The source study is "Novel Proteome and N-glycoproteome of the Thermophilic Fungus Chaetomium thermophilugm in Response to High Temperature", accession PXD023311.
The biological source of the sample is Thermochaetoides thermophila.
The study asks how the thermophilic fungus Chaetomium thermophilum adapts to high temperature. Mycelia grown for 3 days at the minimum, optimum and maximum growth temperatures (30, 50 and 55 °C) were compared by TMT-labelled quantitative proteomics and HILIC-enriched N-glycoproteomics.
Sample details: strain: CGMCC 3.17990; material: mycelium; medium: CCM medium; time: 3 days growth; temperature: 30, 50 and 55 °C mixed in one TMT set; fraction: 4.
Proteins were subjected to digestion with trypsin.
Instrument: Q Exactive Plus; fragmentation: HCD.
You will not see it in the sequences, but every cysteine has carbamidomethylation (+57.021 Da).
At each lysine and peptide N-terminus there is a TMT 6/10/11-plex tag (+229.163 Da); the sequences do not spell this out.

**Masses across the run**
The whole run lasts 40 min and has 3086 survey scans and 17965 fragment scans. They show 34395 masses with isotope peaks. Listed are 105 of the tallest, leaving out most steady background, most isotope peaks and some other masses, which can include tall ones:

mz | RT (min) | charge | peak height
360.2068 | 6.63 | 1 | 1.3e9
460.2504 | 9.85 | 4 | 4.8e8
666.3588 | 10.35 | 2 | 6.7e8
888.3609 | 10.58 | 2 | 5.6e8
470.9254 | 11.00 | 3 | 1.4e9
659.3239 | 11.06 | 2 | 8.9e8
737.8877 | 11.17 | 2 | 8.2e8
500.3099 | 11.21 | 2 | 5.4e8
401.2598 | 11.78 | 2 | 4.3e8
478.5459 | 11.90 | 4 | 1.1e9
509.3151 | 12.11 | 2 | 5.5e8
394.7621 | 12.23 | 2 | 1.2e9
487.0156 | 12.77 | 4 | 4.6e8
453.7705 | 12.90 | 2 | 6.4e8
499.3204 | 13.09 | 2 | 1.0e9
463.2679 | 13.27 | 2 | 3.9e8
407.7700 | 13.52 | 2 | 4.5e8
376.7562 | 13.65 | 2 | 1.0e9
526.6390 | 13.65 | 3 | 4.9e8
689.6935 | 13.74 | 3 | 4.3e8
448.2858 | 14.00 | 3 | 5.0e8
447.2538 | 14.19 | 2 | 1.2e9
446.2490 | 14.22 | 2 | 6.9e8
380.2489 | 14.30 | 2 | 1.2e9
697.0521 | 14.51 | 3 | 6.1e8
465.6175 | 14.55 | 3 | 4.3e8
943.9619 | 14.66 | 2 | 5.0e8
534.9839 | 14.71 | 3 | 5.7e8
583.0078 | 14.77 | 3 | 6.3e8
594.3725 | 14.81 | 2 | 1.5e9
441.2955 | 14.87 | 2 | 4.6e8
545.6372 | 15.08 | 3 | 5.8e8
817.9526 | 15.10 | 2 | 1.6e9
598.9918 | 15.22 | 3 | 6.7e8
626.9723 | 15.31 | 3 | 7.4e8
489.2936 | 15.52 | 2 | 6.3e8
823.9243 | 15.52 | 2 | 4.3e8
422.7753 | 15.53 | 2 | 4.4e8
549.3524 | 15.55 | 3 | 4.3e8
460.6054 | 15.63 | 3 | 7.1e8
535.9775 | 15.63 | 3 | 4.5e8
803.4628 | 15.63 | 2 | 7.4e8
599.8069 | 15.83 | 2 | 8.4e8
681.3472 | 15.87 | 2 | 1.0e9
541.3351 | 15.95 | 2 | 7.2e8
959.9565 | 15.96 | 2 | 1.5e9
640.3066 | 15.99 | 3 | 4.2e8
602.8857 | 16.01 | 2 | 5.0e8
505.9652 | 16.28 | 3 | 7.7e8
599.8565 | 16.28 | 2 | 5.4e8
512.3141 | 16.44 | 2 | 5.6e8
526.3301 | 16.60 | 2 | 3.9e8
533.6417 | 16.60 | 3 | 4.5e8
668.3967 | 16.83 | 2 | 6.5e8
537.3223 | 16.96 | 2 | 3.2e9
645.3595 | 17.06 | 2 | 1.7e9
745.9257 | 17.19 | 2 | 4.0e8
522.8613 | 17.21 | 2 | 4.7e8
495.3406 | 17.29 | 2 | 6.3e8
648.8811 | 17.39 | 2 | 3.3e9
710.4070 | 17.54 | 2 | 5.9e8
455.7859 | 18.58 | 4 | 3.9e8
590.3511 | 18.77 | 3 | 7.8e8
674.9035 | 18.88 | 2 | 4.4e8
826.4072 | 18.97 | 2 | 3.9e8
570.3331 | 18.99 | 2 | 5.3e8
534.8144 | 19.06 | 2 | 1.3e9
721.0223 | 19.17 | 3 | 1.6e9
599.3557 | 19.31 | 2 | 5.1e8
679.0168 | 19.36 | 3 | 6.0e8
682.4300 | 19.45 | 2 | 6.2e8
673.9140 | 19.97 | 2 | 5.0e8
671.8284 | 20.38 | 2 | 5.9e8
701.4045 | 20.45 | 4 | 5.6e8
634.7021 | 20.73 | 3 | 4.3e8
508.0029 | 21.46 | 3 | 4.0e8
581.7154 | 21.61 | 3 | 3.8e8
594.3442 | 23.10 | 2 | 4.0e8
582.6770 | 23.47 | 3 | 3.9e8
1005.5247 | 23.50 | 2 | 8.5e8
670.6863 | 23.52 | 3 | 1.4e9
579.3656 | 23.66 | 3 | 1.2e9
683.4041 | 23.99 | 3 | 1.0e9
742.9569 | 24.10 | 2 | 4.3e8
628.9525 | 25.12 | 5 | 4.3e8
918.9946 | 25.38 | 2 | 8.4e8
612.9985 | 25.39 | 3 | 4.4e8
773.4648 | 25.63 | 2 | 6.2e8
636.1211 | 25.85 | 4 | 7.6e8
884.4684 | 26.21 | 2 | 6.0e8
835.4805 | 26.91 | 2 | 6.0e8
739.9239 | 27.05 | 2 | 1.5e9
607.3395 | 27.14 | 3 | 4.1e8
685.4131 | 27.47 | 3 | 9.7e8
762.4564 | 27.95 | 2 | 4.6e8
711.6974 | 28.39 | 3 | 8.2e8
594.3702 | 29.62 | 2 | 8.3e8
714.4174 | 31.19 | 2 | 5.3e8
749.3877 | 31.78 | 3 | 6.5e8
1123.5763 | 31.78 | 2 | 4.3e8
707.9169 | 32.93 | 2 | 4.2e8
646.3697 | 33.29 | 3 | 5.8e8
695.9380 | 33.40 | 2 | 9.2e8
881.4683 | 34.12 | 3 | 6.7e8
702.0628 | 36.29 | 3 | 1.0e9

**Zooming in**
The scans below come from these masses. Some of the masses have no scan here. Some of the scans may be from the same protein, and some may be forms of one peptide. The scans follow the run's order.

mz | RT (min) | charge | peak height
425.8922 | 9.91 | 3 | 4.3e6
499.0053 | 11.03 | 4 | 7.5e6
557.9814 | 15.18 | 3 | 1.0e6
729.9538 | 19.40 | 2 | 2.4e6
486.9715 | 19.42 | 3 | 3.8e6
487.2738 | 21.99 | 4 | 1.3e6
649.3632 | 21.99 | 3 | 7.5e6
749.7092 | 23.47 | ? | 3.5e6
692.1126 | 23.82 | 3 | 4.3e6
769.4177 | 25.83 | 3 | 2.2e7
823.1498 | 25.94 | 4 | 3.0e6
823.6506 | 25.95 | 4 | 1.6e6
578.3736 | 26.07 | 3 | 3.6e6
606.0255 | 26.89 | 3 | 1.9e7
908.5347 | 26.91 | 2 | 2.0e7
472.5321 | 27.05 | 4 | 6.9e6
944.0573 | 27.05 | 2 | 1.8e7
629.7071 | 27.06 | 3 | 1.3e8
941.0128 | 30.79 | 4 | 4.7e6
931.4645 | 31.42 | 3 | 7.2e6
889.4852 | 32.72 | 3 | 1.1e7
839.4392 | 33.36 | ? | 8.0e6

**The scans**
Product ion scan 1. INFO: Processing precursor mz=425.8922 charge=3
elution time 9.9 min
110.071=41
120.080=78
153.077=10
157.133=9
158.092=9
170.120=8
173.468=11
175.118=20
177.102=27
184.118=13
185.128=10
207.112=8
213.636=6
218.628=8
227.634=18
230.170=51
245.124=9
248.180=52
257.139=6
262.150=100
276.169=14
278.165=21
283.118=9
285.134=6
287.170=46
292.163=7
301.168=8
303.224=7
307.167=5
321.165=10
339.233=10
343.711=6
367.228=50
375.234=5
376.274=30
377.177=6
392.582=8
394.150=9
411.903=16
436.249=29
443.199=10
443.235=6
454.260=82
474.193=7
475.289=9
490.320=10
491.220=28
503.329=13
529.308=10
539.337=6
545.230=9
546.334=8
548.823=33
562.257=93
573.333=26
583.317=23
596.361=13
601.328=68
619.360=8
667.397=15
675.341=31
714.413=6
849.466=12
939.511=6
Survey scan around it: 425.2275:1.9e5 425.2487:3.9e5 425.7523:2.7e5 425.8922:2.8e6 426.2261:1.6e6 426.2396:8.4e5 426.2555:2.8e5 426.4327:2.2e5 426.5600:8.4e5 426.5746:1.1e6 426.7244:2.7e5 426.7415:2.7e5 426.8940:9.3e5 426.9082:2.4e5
Matched peaks: y1 175.118, y2 262.150, y3 377.177, y4 491.220, y5 562.257, y6 675.341, b1 367.228, b1^2+ 184.118, b2 454.260, b2^2+ 227.634, b3 601.328, b3^2+ 301.168, b4 714.413, y1-17 158.092, y2-17 245.124, y4-17 474.193, y5-17 545.230, b2-18 436.249, b2-18^2+ 218.628, b3-18 583.317, b3-18^2+ 292.163, a1 339.233, a3 573.333, int. IA-28 157.133, int. IA 185.128, imm(H) 110.071, imm(F) 120.080, intact tag 230.170
Best match: HSFIANDSR
Reliability: very strong, 99%

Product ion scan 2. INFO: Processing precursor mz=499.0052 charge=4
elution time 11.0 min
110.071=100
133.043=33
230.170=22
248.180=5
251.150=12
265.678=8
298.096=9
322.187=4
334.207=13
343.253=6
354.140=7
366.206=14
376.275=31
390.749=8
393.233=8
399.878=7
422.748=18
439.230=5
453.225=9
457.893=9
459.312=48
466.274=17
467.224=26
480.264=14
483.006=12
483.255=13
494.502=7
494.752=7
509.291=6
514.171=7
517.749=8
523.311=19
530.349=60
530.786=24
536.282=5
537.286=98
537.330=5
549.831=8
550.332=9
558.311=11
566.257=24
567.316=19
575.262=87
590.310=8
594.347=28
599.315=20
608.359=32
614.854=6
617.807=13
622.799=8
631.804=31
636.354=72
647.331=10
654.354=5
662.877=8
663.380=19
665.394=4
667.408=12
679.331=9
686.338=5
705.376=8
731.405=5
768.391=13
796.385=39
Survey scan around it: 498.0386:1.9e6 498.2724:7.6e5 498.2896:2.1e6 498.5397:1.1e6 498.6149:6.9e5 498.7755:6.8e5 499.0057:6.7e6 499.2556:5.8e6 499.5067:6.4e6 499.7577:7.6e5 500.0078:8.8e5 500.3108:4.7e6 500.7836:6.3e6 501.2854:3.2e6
Matched peaks: y1 376.275, y2 523.311, y3 594.347, y4 731.405, y4^2+ 366.206, y5^2+ 422.748, y7^2+ 530.786, y8^2+ 599.315, y8^3+ 399.878, y9^2+ 679.331, y9^3+ 453.225, b1 393.233, b2 480.264, b3 537.286, b4 636.354, b5 796.385, b6^2+ 467.224, b7^2+ 517.749, b8^2+ 575.262, b9^2+ 631.804, y2-64 459.312, y3-64 530.349, y4-64 667.408, y4-64^2+ 334.207, y5-64^2+ 390.749, y8-64^2+ 567.316, y8-18^2+ 590.310, y9-64^2+ 647.331, b8-18^2+ 566.257, b9-18^2+ 622.799, a3 509.291, a4 608.359, a5 768.391, p-64^4+ 483.006, p-18^4+ 494.502, p-17^4+ 494.752, int. LH 251.150, int. CH 298.096, int. LHA 322.187, int. HTD 354.140, int. CHTD 514.171, imm(H) 110.071, imm(C(cam)) 133.043, intact tag 230.170, p-64^4+ isotope 483.255
Best match: YSGVCHTDLHAM[Oxidation]K
Reliability: very strong, 99%

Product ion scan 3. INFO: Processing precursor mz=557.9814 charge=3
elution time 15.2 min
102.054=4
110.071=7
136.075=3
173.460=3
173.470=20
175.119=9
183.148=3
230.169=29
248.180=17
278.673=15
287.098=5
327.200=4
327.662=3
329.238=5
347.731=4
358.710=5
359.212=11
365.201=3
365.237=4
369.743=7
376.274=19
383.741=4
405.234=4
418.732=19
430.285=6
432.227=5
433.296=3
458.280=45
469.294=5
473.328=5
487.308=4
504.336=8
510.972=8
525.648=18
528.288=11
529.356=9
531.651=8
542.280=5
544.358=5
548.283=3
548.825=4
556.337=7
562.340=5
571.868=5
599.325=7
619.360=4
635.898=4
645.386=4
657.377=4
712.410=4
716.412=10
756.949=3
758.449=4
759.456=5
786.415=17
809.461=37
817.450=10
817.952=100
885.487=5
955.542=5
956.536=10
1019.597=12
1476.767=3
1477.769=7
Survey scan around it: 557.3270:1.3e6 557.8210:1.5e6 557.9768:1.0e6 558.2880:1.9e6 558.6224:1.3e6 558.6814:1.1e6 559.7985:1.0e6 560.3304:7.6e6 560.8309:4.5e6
Matched peaks: y1 376.274, y2 504.336, y3 619.360, y4 716.412, y4^2+ 358.710, b4 657.377, b5 786.415, b6 885.487, y2-17 487.308, imm(E) 102.054, intact tag 230.169
Best match: IADQEVAPDQK
Reliability: strong, 85%
Next best: something else (very weak, 15%)

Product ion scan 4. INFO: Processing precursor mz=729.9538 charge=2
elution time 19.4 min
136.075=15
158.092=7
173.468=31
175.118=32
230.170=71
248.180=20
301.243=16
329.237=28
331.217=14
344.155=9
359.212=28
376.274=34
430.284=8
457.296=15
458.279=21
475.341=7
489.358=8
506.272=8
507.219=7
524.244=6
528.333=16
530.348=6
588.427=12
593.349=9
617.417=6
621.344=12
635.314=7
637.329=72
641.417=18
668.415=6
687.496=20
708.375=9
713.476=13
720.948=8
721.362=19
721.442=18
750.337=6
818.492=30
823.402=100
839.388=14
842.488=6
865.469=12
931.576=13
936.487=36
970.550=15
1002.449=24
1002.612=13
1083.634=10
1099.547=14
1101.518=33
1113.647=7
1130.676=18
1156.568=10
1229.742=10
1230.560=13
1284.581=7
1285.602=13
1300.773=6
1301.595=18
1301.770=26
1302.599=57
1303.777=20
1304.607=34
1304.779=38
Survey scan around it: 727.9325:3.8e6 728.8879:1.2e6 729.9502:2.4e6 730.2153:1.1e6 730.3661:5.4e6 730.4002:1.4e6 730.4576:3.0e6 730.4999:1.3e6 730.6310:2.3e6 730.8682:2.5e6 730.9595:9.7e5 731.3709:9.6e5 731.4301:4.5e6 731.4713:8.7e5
Matched peaks: y1 376.274, y2 489.358, y3 617.417, y5 818.492, y6 931.576, y7 1002.612, y8 1130.676, b1 329.237, b2 457.296, b3 528.333, b4 641.417, b6 842.488, b7 970.550, b8 1083.634, y8-17 1113.647, a1 301.243, p-18^2+ 720.948, p-17^2+ 721.442, intact tag 230.170
Best match: VQAISNQLK
Reliability: very strong, 99%
Probably mixed in: EVYSDLYGER, 2+, precursor 730.37. Ions: y1 175.118, b2 458.279, y4 524.244, b3 621.344, y5 637.329, b4 708.375, b5 823.402, y7 839.388, b6 936.487, y8 1002.449, b7 1099.547, y9 1101.518, b8 1156.568

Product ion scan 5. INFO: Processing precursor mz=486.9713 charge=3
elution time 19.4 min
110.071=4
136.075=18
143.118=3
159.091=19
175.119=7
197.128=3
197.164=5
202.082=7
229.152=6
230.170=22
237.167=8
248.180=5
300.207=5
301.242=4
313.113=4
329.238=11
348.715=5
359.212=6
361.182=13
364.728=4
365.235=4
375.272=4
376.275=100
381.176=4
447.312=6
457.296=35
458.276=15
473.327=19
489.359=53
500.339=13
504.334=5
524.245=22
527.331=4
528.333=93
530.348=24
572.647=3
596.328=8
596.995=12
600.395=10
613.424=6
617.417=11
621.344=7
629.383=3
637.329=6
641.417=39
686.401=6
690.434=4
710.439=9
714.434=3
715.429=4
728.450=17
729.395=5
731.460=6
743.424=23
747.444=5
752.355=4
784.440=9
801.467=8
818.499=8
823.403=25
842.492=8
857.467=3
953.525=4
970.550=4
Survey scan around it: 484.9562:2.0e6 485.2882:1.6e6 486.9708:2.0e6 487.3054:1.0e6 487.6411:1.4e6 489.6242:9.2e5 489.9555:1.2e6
The same neutral mass as scan 4, at another charge and at about the same time. Recurring here: scan 4's b3, b4, b6, b7, y1, y2, y3 and y5.
Matched peaks: y1 376.275, y2 489.359, y3 617.417, y4 731.460, y5 818.499, b1 329.238, b2 457.296, b3 528.333, b4 641.417, b5 728.450, b6 842.492, b7 970.550, y3-17 600.395, y4-17 714.434, y5-17 801.467, b5-18 710.439, b7-17 953.525, a1 301.242, a3 500.339, a4 613.424, int. SN 202.082, intact tag 230.170
Best match: VQAISNQLK
Reliability: very strong, 99%
Probably mixed in: EVYSDLYGER, 3+, precursor 487.25. Ions: y1 175.119, y3 361.182, y4 524.245, b3 621.344, y5 637.329, y6 752.355, b5 823.403

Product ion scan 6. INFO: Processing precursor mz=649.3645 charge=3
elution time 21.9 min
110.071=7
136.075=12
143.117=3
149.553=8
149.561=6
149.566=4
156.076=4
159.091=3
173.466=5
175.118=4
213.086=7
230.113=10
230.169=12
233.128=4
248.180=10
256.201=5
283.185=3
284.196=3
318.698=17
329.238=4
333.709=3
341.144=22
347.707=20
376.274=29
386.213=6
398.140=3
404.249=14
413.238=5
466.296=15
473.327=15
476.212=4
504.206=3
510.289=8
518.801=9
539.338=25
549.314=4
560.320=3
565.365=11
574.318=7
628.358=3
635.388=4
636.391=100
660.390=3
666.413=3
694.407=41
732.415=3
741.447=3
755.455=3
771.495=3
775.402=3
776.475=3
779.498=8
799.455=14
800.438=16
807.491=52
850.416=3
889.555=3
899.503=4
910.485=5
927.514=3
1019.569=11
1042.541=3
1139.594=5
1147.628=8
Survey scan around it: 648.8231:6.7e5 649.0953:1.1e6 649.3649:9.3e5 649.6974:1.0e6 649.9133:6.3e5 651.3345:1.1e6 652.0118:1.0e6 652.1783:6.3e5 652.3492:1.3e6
Matched peaks: y1 376.274, y2 539.338, y3 636.391, y3^2+ 318.698, y4 799.455, y5 927.514, y6 1042.541, y7 1139.594, b1 329.238, b2 466.296, b3 565.365, b3^2+ 283.185, b4 694.407, b4^2+ 347.707, b5 807.491, b5^2+ 404.249, b7 1019.569, b7^2+ 510.289, b8 1147.628, b8^2+ 574.318, y5-17 910.485, a4 666.413, a5 779.498, int. PD 213.086, int. PDQ 341.144, int. PDQY 504.206, imm(H) 110.071, imm(Y) 136.075, intact tag 230.169
Best match: VHVELPDQYPYK
Reliability: very strong, 99%

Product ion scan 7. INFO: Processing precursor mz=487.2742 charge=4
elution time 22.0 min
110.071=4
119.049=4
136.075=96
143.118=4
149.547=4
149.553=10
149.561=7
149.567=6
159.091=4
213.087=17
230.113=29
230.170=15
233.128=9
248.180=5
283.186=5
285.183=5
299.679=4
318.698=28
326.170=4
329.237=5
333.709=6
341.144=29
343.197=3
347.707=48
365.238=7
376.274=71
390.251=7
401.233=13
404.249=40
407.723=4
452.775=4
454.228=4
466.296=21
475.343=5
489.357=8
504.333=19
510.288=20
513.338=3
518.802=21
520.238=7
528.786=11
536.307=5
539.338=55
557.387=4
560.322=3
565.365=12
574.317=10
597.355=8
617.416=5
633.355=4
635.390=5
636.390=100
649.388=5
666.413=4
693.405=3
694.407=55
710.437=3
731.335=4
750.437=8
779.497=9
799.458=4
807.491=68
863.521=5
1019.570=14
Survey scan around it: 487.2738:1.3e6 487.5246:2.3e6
Same neutral mass as scan 6, at another charge and at about the same time. Shared peaks include that scan's b7, b7^2+, b8^2+, y1, y2, y3, y3^2+ and y4.
Matched peaks: y1 376.274, y2 539.338, y3 636.390, y3^2+ 318.698, y4 799.458, b1 329.237, b2 466.296, b3 565.365, b3^2+ 283.186, b4 694.407, b4^2+ 347.707, b5 807.491, b5^2+ 404.249, b6^2+ 452.775, b7 1019.570, b7^2+ 510.288, b8^2+ 574.317, a4 666.413, a5 779.497, int. PD 213.087, int. LPD 326.170, int. PDQ 341.144, int. LPDQ 454.228, imm(H) 110.071, imm(Y) 136.075, intact tag 230.170
Best match: VHVELPDQYPYK
Reliability: very strong, 99%

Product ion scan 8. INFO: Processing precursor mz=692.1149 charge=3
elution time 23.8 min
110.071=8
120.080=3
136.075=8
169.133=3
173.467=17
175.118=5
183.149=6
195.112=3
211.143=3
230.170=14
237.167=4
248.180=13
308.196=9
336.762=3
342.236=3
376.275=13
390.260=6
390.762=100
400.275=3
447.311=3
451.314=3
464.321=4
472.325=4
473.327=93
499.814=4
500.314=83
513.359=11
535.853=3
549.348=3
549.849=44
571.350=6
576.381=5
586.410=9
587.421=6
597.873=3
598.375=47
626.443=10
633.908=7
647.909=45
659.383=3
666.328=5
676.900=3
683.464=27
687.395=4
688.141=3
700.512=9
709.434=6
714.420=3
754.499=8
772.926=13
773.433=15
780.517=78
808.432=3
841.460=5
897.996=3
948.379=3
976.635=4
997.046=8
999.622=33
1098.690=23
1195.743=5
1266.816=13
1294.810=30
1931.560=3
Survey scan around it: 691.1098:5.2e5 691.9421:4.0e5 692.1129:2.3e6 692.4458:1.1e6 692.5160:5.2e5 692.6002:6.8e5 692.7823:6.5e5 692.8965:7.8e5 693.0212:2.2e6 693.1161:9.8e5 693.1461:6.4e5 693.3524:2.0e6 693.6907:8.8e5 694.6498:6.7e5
Matched peaks: y1 376.275, y2 473.327, y2^2+ 237.167, y3 586.410, y4 683.464, y4^2+ 342.236, y5 780.517, y5^2+ 390.762, y7 976.635, b1 587.421, b2 700.512, b5 999.622, b5^2+ 500.314, b6 1098.690, b6^2+ 549.849, b7 1195.743, b7^2+ 598.375, b8 1294.810, b8^2+ 647.909, a8 1266.816, int. LP-28 183.149, int. PP 195.112, int. LP 211.143, int. PPI 308.196, intact tag 230.170
Best match: KLPSDVPVPPIPK
Reliability: very strong, 99%

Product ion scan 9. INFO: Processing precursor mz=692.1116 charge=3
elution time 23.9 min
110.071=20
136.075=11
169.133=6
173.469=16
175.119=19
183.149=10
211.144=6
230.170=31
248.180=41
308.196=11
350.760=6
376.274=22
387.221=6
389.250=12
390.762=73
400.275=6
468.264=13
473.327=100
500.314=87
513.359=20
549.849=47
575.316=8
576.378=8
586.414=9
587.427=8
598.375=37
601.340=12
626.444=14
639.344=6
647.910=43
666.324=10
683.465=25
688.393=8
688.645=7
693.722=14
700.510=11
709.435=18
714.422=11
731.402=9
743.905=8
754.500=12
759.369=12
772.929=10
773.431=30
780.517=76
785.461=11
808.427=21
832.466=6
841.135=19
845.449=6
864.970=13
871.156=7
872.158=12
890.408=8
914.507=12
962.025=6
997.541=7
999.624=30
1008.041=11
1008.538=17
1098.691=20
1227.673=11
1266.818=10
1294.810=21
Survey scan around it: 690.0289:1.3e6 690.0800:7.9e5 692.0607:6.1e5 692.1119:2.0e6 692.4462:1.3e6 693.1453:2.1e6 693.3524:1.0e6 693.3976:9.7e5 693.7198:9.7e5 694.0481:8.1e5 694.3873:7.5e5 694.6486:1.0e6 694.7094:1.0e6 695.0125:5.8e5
Same precursor as scan 8 and at about the same time. The peaks in common include scan 8's b8, b8^2+, y1, y2, y3, y4, y5 and y5^2+.
Matched peaks: y1 376.274, y2 473.327, y3 586.414, y4 683.465, y5 780.517, y5^2+ 390.762, b1 587.427, b2 700.510, b2^2+ 350.760, b5 999.624, b5^2+ 500.314, b6 1098.691, b6^2+ 549.849, b7^2+ 598.375, b8 1294.810, b8^2+ 647.910, a8 1266.818, int. LP-28 183.149, int. LP 211.144, int. PPI 308.196, intact tag 230.170
Best match: KLPSDVPVPPIPK
Reliability: very strong, 99%

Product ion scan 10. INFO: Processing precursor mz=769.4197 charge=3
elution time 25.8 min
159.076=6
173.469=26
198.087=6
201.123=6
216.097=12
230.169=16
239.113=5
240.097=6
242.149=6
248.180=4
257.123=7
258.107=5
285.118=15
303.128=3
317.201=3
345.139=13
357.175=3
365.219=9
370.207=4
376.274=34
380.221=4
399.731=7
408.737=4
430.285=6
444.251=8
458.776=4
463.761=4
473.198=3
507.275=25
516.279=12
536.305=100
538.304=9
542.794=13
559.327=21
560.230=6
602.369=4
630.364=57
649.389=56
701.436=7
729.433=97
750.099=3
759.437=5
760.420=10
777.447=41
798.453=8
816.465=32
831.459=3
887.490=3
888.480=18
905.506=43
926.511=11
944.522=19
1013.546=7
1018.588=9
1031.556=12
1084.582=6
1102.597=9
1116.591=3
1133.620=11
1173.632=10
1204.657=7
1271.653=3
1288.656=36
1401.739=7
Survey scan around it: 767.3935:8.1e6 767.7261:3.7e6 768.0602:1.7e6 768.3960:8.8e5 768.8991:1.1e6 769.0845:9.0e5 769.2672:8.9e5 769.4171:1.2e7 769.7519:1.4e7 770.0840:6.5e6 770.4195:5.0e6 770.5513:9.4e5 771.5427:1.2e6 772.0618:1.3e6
Matched peaks: y1 376.274, y2 536.305, y3 649.389, y4 777.447, y5 905.506, y6 1018.588, y7 1133.620, y8 1204.657, b1 317.201, b2 430.285, b3 559.327, b4 630.364, b5 729.433, b6 816.465, b7 944.522, b8 1031.556, b9 1102.597, b10 1173.632, b11 1288.656, b12 1401.739, y4-18 759.437, y4-17 760.420, y5-17 888.480, y7-17 1116.591, b6-18 798.453, b7-18 926.511, b8-18 1013.546, b9-18 1084.582, a4 602.369, a5 701.436, int. SA 159.076, int. SQ-18 198.087, int. SQ 216.097, int. IQ 242.149, int. QQ 257.123, int. AAD 258.107, int. SQS-18 285.118, int. SQS 303.128, int. SAAD 345.139, int. DIQ 357.175, int. IQQ 370.207, intact tag 230.169
Best match: SLEAVSQSAADIQQICK
Reliability: very strong, 99%

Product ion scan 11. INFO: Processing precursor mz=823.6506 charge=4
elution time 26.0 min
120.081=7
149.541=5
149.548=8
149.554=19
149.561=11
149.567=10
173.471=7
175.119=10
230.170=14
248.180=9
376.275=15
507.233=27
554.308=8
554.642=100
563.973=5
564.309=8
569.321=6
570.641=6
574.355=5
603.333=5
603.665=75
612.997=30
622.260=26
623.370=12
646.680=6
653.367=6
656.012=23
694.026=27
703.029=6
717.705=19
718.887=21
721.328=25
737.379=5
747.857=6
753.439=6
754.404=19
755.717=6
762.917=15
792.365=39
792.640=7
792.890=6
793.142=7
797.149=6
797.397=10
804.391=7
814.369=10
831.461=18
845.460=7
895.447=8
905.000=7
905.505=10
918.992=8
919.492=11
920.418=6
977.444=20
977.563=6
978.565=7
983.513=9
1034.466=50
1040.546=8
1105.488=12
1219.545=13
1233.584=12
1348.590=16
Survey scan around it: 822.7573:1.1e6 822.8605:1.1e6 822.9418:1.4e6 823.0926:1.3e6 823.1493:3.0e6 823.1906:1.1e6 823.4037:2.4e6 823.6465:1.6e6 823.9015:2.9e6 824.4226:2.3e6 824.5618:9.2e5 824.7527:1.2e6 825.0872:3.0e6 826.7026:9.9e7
Matched peaks: y1 175.119, y4 507.233, y5 622.260, y6 721.328, y7 792.365, y8 920.418, y9 977.444, y10 1034.466, y12 1219.545, y13 1348.590, imm(F) 120.081, intact tag 230.170
Best match: LRILYECAPMAM[Oxidation]VFENAGGQAVDSNMR at M+3
Reliability: weak, 45%
Next best: LRILYECAPM[Oxidation]AMVFENAGGQAVDSNMR at M+3 (weak, 45%)
The doubt is over which residue is modified.

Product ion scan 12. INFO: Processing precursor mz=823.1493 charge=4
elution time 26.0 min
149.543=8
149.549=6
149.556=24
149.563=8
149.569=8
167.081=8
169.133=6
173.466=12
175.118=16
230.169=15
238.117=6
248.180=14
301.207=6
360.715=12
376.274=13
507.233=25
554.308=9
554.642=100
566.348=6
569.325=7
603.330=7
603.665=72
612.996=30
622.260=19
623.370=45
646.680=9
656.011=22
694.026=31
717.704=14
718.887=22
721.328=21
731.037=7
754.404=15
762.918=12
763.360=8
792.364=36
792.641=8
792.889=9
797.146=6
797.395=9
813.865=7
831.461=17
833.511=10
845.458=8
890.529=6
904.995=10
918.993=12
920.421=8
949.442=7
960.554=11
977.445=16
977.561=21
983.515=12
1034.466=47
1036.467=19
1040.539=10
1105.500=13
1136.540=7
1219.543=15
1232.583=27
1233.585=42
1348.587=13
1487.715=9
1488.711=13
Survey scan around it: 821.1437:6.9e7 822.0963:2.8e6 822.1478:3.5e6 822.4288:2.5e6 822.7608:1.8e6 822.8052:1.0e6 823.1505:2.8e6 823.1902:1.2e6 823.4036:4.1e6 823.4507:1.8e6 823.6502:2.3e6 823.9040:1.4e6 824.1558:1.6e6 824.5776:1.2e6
Matched peaks: y1 175.118, y4 507.233, y5 622.260, y6 721.328, y7 792.364, y8 920.421, y9 977.445, y10 1034.466, y11 1105.500, y12 1219.543, y13 1348.587, intact tag 230.169
Best match: LRILYECAPMAM[Oxidation]VFENAGGQAVDSNMR at M+1
Reliability: weak, 45%
Next best: LRILYECAPM[Oxidation]AMVFENAGGQAVDSNMR at M+1 (weak, 45%)
The doubt is over which residue is modified.

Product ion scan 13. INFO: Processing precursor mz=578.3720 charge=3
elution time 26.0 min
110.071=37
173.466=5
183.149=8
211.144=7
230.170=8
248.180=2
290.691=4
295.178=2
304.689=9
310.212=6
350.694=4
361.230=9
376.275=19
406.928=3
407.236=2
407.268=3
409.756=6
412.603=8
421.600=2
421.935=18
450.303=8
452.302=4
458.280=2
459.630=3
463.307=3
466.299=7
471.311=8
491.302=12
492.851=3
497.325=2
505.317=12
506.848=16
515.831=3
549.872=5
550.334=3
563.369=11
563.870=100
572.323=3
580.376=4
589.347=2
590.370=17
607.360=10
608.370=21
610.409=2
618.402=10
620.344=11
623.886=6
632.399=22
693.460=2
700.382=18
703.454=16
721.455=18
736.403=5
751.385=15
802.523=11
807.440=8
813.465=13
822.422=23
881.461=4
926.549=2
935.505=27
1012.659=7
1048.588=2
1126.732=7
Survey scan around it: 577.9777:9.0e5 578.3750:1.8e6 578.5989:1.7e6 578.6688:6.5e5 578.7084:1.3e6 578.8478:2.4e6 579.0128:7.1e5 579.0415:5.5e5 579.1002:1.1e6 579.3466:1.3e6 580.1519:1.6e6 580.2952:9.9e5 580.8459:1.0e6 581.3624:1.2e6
Matched peaks: y1 376.275, y2 491.302, y3 590.370, y4 703.454, y5 802.523, y7 1012.659, y8^2+ 563.369, b2 471.311, b3 608.370, b3^2+ 304.689, b4 721.455, b4^2+ 361.230, b5^2+ 409.756, b6^2+ 466.299, b7^2+ 515.831, a3 580.376, a4 693.460, int. LP-28 183.149, int. LP 211.144, int. PIV 310.212, imm(H) 110.071, intact tag 230.170
Best match: IQHLPIVLVDK
Reliability: very strong, 99%

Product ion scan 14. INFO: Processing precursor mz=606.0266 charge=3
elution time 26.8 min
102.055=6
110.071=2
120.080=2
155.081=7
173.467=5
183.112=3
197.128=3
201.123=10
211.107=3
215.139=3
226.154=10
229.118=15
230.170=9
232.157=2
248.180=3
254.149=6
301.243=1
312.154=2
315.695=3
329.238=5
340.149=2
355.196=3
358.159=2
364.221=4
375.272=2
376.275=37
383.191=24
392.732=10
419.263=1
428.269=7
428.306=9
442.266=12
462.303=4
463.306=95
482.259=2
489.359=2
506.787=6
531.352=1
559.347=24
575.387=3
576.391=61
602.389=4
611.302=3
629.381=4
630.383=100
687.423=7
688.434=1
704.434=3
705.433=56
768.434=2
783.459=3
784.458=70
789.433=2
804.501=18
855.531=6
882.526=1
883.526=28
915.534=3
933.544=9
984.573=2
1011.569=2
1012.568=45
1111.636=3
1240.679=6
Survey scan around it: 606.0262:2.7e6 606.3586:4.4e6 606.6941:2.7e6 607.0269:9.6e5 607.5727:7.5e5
Matched peaks: y1 376.275, y2 463.306, y2^2+ 232.157, y3 576.391, y4 705.433, y5 804.501, y6 933.544, b1 329.238, b2 428.306, b3 559.347, b4 630.383, b6 784.458, b7 883.526, b8 1012.568, b9 1111.636, b10 1240.679, y4-18 687.423, y6-18 915.534, a1 301.243, a3 531.352, a4 602.389, a7 855.531, a8 984.573, int. PG 155.081, int. IS-18 183.112, int. IS 201.123, int. VE-18 211.107, int. VE 229.118, int. PGV 254.149, int. EVE-18 340.149, int. EVE 358.159, int. PGVE 383.191, int. PGVEV 482.259, int. PGVEVE 611.302, imm(E) 102.055, intact tag 230.170
Best match: VVMAPGVEVEISK
Reliability: very strong, 99%

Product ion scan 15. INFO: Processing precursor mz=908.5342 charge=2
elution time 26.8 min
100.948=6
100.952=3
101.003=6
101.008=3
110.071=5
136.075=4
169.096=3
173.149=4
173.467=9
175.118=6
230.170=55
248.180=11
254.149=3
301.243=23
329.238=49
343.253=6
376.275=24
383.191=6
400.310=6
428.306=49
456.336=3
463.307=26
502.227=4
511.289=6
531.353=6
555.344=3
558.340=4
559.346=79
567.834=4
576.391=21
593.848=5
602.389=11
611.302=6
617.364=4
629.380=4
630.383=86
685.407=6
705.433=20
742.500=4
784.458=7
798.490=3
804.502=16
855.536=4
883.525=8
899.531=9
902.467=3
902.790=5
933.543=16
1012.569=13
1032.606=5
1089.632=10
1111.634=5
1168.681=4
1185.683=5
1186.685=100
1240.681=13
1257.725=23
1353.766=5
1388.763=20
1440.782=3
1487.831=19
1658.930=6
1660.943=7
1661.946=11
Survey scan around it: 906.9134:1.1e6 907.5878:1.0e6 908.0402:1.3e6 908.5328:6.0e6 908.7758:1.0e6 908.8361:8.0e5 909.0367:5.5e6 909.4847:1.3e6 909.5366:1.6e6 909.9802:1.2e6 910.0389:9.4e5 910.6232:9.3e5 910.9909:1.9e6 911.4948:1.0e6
The same neutral mass as scan 14, at another charge and at about the same time. Recurring here: that scan's b9, b10, y1, y2, y3, y4, y5 and y6.
Matched peaks: y1 376.275, y2 463.307, y3 576.391, y4 705.433, y5 804.502, y6 933.543, y7 1032.606, y8 1089.632, y9 1186.685, y9^2+ 593.848, y10 1257.725, y11 1388.763, y12 1487.831, b1 329.238, b2 428.306, b3 559.346, b4 630.383, b6 784.458, b7 883.525, b8 1012.569, b9 1111.634, b10 1240.681, b11 1353.766, b12 1440.782, y9-18 1168.681, a1 301.243, a2 400.310, a3 531.353, a4 602.389, a7 855.536, p-18^2+ 899.531, int. AP 169.096, int. PGV 254.149, int. PGVE 383.191, int. PGVEVE 611.302, intact tag 230.170
Best match: VVMAPGVEVEISK
Reliability: very strong, 99%

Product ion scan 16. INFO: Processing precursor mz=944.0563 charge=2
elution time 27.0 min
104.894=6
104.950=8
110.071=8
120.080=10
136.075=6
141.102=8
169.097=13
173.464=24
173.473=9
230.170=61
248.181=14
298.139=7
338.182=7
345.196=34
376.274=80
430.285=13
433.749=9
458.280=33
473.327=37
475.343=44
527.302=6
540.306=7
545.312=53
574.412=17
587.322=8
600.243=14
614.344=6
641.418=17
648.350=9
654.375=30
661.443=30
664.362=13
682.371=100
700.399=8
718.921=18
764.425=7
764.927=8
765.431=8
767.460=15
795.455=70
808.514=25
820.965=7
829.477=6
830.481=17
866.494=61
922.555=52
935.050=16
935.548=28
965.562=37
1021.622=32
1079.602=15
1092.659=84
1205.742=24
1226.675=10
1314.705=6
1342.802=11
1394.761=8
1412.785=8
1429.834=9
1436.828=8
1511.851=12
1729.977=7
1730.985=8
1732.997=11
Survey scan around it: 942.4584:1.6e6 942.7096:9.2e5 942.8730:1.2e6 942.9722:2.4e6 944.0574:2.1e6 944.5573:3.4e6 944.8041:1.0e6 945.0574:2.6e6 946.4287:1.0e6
Matched peaks: y1 376.274, y2 475.343, y3 574.412, y4 661.443, y5 808.514, y6 922.555, y7 1021.622, y8 1092.659, y9 1205.742, y10 1342.802, y11 1429.834, b1 345.196, b2 458.280, b3 545.312, b4 682.371, b5 795.455, b6 866.494, b6^2+ 433.749, b7 965.562, b8 1079.602, b8^2+ 540.306, b9 1226.675, b12 1511.851, b3-18 527.302, b4-18 664.362, b10-18^2+ 648.350, b11-18 1394.761, a2 430.285, a4 654.375, a5 767.460, p-18^2+ 935.050, p-17^2+ 935.548, int. LSH 338.182, imm(H) 110.071, imm(F) 120.080, intact tag 230.170
Best match: DLSHIAVNFSVVK
Reliability: very strong, 99%

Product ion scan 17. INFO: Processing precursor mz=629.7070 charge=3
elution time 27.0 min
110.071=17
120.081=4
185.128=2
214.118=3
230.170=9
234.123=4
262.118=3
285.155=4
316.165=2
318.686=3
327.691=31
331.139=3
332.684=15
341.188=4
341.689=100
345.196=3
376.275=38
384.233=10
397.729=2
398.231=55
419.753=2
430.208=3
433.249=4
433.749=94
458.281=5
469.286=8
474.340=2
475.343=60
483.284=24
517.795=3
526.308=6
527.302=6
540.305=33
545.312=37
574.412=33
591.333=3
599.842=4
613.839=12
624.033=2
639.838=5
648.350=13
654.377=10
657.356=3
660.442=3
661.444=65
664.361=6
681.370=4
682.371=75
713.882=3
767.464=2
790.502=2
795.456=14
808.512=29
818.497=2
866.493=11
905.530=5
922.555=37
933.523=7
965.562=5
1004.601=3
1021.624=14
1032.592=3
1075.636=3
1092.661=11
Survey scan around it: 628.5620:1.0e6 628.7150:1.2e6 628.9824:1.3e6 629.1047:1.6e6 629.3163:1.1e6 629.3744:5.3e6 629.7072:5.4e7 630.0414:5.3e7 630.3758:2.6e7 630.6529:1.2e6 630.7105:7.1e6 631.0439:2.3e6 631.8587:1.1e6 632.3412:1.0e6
The same neutral mass as scan 16, in a different charge state and at about the same time. Shared peaks include scan 16's y1, y2, y3, y4, y5, y6, y7 and y8.
Matched peaks: y1 376.275, y2 475.343, y3 574.412, y4 661.444, y5 808.512, y6 922.555, y7 1021.624, y8 1092.661, b1 345.196, b2 458.281, b3 545.312, b4 682.371, b4^2+ 341.689, b5 795.456, b5^2+ 398.231, b6 866.493, b6^2+ 433.749, b7 965.562, b7^2+ 483.284, b8^2+ 540.305, b9^2+ 613.839, b10^2+ 657.356, y5-18 790.502, y6-17 905.530, y7-17 1004.601, y8-17 1075.636, b3-18 527.302, b4-18 664.361, b4-18^2+ 332.684, b10-18^2+ 648.350, a4 654.377, a5 767.464, p-17^3+ 624.033, int. IA 185.128, int. VN 214.118, int. NF-28 234.123, int. NF 262.118, int. AVN 285.155, imm(H) 110.071, imm(F) 120.081, intact tag 230.170
Best match: DLSHIAVNFSVVK
Reliability: very strong, 99%

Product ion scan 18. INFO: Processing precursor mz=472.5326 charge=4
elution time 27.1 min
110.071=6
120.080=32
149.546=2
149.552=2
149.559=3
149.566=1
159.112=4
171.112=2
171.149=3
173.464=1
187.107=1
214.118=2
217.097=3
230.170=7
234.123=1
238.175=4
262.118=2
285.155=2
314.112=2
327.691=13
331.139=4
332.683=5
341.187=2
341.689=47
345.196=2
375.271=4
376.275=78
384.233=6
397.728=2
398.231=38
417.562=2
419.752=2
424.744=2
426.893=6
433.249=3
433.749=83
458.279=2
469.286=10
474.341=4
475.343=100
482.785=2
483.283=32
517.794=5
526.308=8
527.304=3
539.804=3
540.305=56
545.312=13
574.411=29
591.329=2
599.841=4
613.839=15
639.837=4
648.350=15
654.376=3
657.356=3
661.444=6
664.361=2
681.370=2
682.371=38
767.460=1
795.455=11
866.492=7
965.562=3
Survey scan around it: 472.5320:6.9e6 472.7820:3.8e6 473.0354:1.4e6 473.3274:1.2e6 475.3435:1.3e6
Same neutral mass as scan 17, at another charge and at about the same time. The peaks in common include that scan's b7^2+, b8^2+, b9^2+, b10^2+, y1, y2, y3 and y4.
Matched peaks: y1 376.275, y2 475.343, y2^2+ 238.175, y3 574.411, y4 661.444, b1 345.196, b2 458.279, b3 545.312, b4 682.371, b4^2+ 341.689, b5 795.455, b5^2+ 398.231, b6 866.492, b6^2+ 433.749, b7 965.562, b7^2+ 483.283, b8^2+ 540.305, b9^2+ 613.839, b10^2+ 657.356, b3-18 527.304, b4-18 664.361, b4-18^2+ 332.683, b6-18^2+ 424.744, b10-18^2+ 648.350, a4 654.376, a5 767.460, int. SV-28 159.112, int. AV 171.112, int. SV 187.107, int. VN 214.118, int. NF-28 234.123, int. NF 262.118, int. AVN 285.155, imm(H) 110.071, imm(F) 120.080, intact tag 230.170
Best match: DLSHIAVNFSVVK
Reliability: very strong, 99%

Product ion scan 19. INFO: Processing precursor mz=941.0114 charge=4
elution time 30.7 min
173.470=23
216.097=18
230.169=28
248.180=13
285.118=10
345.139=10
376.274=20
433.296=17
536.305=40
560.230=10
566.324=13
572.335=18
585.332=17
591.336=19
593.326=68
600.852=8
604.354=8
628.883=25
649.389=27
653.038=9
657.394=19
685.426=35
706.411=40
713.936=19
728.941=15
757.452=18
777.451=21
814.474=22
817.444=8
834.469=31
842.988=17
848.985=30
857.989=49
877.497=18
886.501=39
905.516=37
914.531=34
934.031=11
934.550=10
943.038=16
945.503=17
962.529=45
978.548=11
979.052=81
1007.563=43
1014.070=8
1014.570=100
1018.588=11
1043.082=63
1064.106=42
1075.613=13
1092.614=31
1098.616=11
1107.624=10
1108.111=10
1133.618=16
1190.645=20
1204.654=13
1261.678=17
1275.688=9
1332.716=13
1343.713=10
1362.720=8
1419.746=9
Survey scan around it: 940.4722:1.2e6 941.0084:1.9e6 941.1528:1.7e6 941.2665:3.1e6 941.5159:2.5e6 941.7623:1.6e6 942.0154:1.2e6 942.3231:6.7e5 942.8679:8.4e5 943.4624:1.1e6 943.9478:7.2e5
Matched peaks: nothing assigned
Best match: no peptide assigned

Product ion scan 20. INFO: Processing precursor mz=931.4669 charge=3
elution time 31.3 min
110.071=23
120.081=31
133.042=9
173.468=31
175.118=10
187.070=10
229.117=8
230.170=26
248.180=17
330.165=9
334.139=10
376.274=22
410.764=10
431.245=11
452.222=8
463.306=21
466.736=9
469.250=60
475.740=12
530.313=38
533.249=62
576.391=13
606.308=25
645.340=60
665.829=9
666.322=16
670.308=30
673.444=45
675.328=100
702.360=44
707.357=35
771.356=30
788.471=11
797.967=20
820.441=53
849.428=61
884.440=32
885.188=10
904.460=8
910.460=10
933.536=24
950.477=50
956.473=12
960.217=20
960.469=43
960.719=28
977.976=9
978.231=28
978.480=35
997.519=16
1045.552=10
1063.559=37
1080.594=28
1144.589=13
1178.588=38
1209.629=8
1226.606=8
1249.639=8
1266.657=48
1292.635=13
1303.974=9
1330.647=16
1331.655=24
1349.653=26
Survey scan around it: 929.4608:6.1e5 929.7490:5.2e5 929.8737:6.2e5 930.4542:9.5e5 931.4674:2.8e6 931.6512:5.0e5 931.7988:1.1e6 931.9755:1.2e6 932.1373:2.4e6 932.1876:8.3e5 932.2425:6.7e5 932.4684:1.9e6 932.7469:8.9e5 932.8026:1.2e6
Matched peaks: y1 175.118, y4 533.249, y5 670.308, y6 771.356, y7 884.440, y8 997.519, y9 1144.589, y11 1330.647, y11^2+ 665.829, b3 431.245, b4 530.313, b5 645.340, b6 702.360, b7 849.428, b8 950.477, b9 1063.559, b10 1178.588, b11 1292.635, b12 1349.653, y4-64 469.250, y5-64 606.308, y6-64 707.357, y7-64 820.441, y9-64 1080.594, y10-64 1209.629, y11-64 1266.657, b9-18 1045.552, int. GE 187.070, int. LD 229.117, int. TLD 330.165, int. GEF 334.139, imm(H) 110.071, imm(F) 120.081, intact tag 230.170, y11 isotope 1331.655
Best match: GGSVN[Deamidated]GFTLDNGLGEFILTHPNM[Oxidation]R
Reliability: very strong, 99%

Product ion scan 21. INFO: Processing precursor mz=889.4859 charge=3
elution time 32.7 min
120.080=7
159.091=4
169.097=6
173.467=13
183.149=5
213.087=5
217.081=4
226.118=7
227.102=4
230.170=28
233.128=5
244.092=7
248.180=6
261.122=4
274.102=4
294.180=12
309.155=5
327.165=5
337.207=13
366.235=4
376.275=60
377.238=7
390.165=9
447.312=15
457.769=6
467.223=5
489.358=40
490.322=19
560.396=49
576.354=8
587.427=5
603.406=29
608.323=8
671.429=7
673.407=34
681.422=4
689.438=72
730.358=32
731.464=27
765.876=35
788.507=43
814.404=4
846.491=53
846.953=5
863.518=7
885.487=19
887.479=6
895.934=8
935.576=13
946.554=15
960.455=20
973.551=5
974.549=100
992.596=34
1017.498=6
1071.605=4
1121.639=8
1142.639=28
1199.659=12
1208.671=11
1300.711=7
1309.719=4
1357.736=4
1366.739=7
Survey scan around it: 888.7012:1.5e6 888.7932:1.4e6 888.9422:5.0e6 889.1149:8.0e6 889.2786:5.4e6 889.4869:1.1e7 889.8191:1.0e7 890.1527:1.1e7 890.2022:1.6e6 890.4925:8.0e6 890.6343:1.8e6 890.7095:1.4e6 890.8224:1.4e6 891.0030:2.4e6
Matched peaks: y1 376.275, y2 489.358, y3 560.396, y4 689.438, y5 788.507, y6 935.576, y7 992.596, y8 1121.639, y9 1208.671, y10 1309.719, y11 1366.739, y15^2+ 846.953, b1 377.238, b2 490.322, b3 603.406, b4 731.464, b5 846.491, b6 974.549, b7 1071.605, b8 1142.639, b9 1199.659, b10 1300.711, b11 1357.736, y4-18 671.429, a6 946.554, int. PA 169.097, int. SE 217.081, int. QP 226.118, int. QD 244.092, int. SEG 274.102, int. PAGT 327.165, imm(F) 120.080, intact tag 230.170
Best match: FLLQDQPAGTGTSEGFVEALK
Reliability: very strong, 99%

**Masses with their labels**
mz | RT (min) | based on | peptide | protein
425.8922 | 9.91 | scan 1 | HSFIANDSR | Uncharacterized protein (G0S0J3)
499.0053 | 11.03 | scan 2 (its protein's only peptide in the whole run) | YSGVCHTDLHAM[Oxidation]K | alcohol dehydrogenase (G0RXX4) (rests on one peptide)
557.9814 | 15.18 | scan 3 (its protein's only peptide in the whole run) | IADQEVAPDQK | Putative GTP binding protein (G0SEW3) (rests on one peptide)
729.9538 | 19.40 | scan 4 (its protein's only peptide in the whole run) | VQAISNQLK | Uncharacterized protein (G0RZ45) (rests on one peptide)
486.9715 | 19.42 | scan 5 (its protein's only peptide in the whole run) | VQAISNQLK | Uncharacterized protein (G0RZ45) (rests on one peptide)
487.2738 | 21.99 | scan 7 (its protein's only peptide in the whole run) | VHVELPDQYPYK | Putative ubiquitin carrier protein (G0SA11) (rests on one peptide)
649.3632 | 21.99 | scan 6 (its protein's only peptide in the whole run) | VHVELPDQYPYK | Putative ubiquitin carrier protein (G0SA11) (rests on one peptide)
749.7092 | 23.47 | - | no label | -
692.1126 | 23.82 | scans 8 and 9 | KLPSDVPVPPIPK | Uncharacterized protein (G0S0J3)
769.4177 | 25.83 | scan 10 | SLEAVSQSAADIQQICK | 60S ribosomal protein l9-like protein (G0S0E5)
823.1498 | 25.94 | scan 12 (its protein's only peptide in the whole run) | LRILYECAPMAM[Oxidation]VFENAGGQAVDSNMR at M+1 (site uncertain) | Fructose-1,6-bisphosphatase (G0SAJ0) (rests on one peptide)
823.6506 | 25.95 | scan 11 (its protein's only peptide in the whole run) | LRILYECAPMAM[Oxidation]VFENAGGQAVDSNMR at M+3 (site uncertain) | Fructose-1,6-bisphosphatase (G0SAJ0) (rests on one peptide)
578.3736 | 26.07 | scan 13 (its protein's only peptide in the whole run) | IQHLPIVLVDK | LCCL domain-containing protein (G0SGK5) (rests on one peptide)
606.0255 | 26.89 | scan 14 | VVMAPGVEVEISK | 60S ribosomal protein l9-like protein (G0S0E5)
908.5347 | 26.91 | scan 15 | VVMAPGVEVEISK | 60S ribosomal protein l9-like protein (G0S0E5)
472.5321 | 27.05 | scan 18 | DLSHIAVNFSVVK | 60S ribosomal protein l9-like protein (G0S0E5)
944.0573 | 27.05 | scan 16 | DLSHIAVNFSVVK | 60S ribosomal protein l9-like protein (G0S0E5)
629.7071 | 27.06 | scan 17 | DLSHIAVNFSVVK | 60S ribosomal protein l9-like protein (G0S0E5)
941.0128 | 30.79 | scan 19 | no label | -
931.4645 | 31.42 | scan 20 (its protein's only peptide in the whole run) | GGSVN[Deamidated]GFTLDNGLGEFILTHPNM[Oxidation]R | Fructose-1,6-bisphosphatase (G0SAJ0) (rests on one peptide)
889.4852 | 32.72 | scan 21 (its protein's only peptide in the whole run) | FLLQDQPAGTGTSEGFVEALK | Amidohydrolase-related domain-containing protein (G0SDH2) (rests on one peptide)
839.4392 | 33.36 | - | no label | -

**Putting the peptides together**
- Scans 1, 8 and 9: 2 peptides of Uncharacterized protein (CTHT_0010220, G0S0J3, Chaetomium thermophilum). These scans cover residues 117-129 and 729-737 of its 882 residues.
- Scans 10, 14, 15, 16, 17 and 18: 3 peptides of 60S ribosomal protein l9-like protein (CTHT_0009740, G0S0E5, Chaetomium thermophilum). These scans cover residues 74-86, 165-177 and 189-205 of its 229 residues.
- Scans 11, 12 and 20: 2 peptides of Fructose-1,6-bisphosphatase (CTHT_0042460, G0SAJ0, Chaetomium thermophilum). These scans cover residues 189-212 and 287-313 of its 354 residues.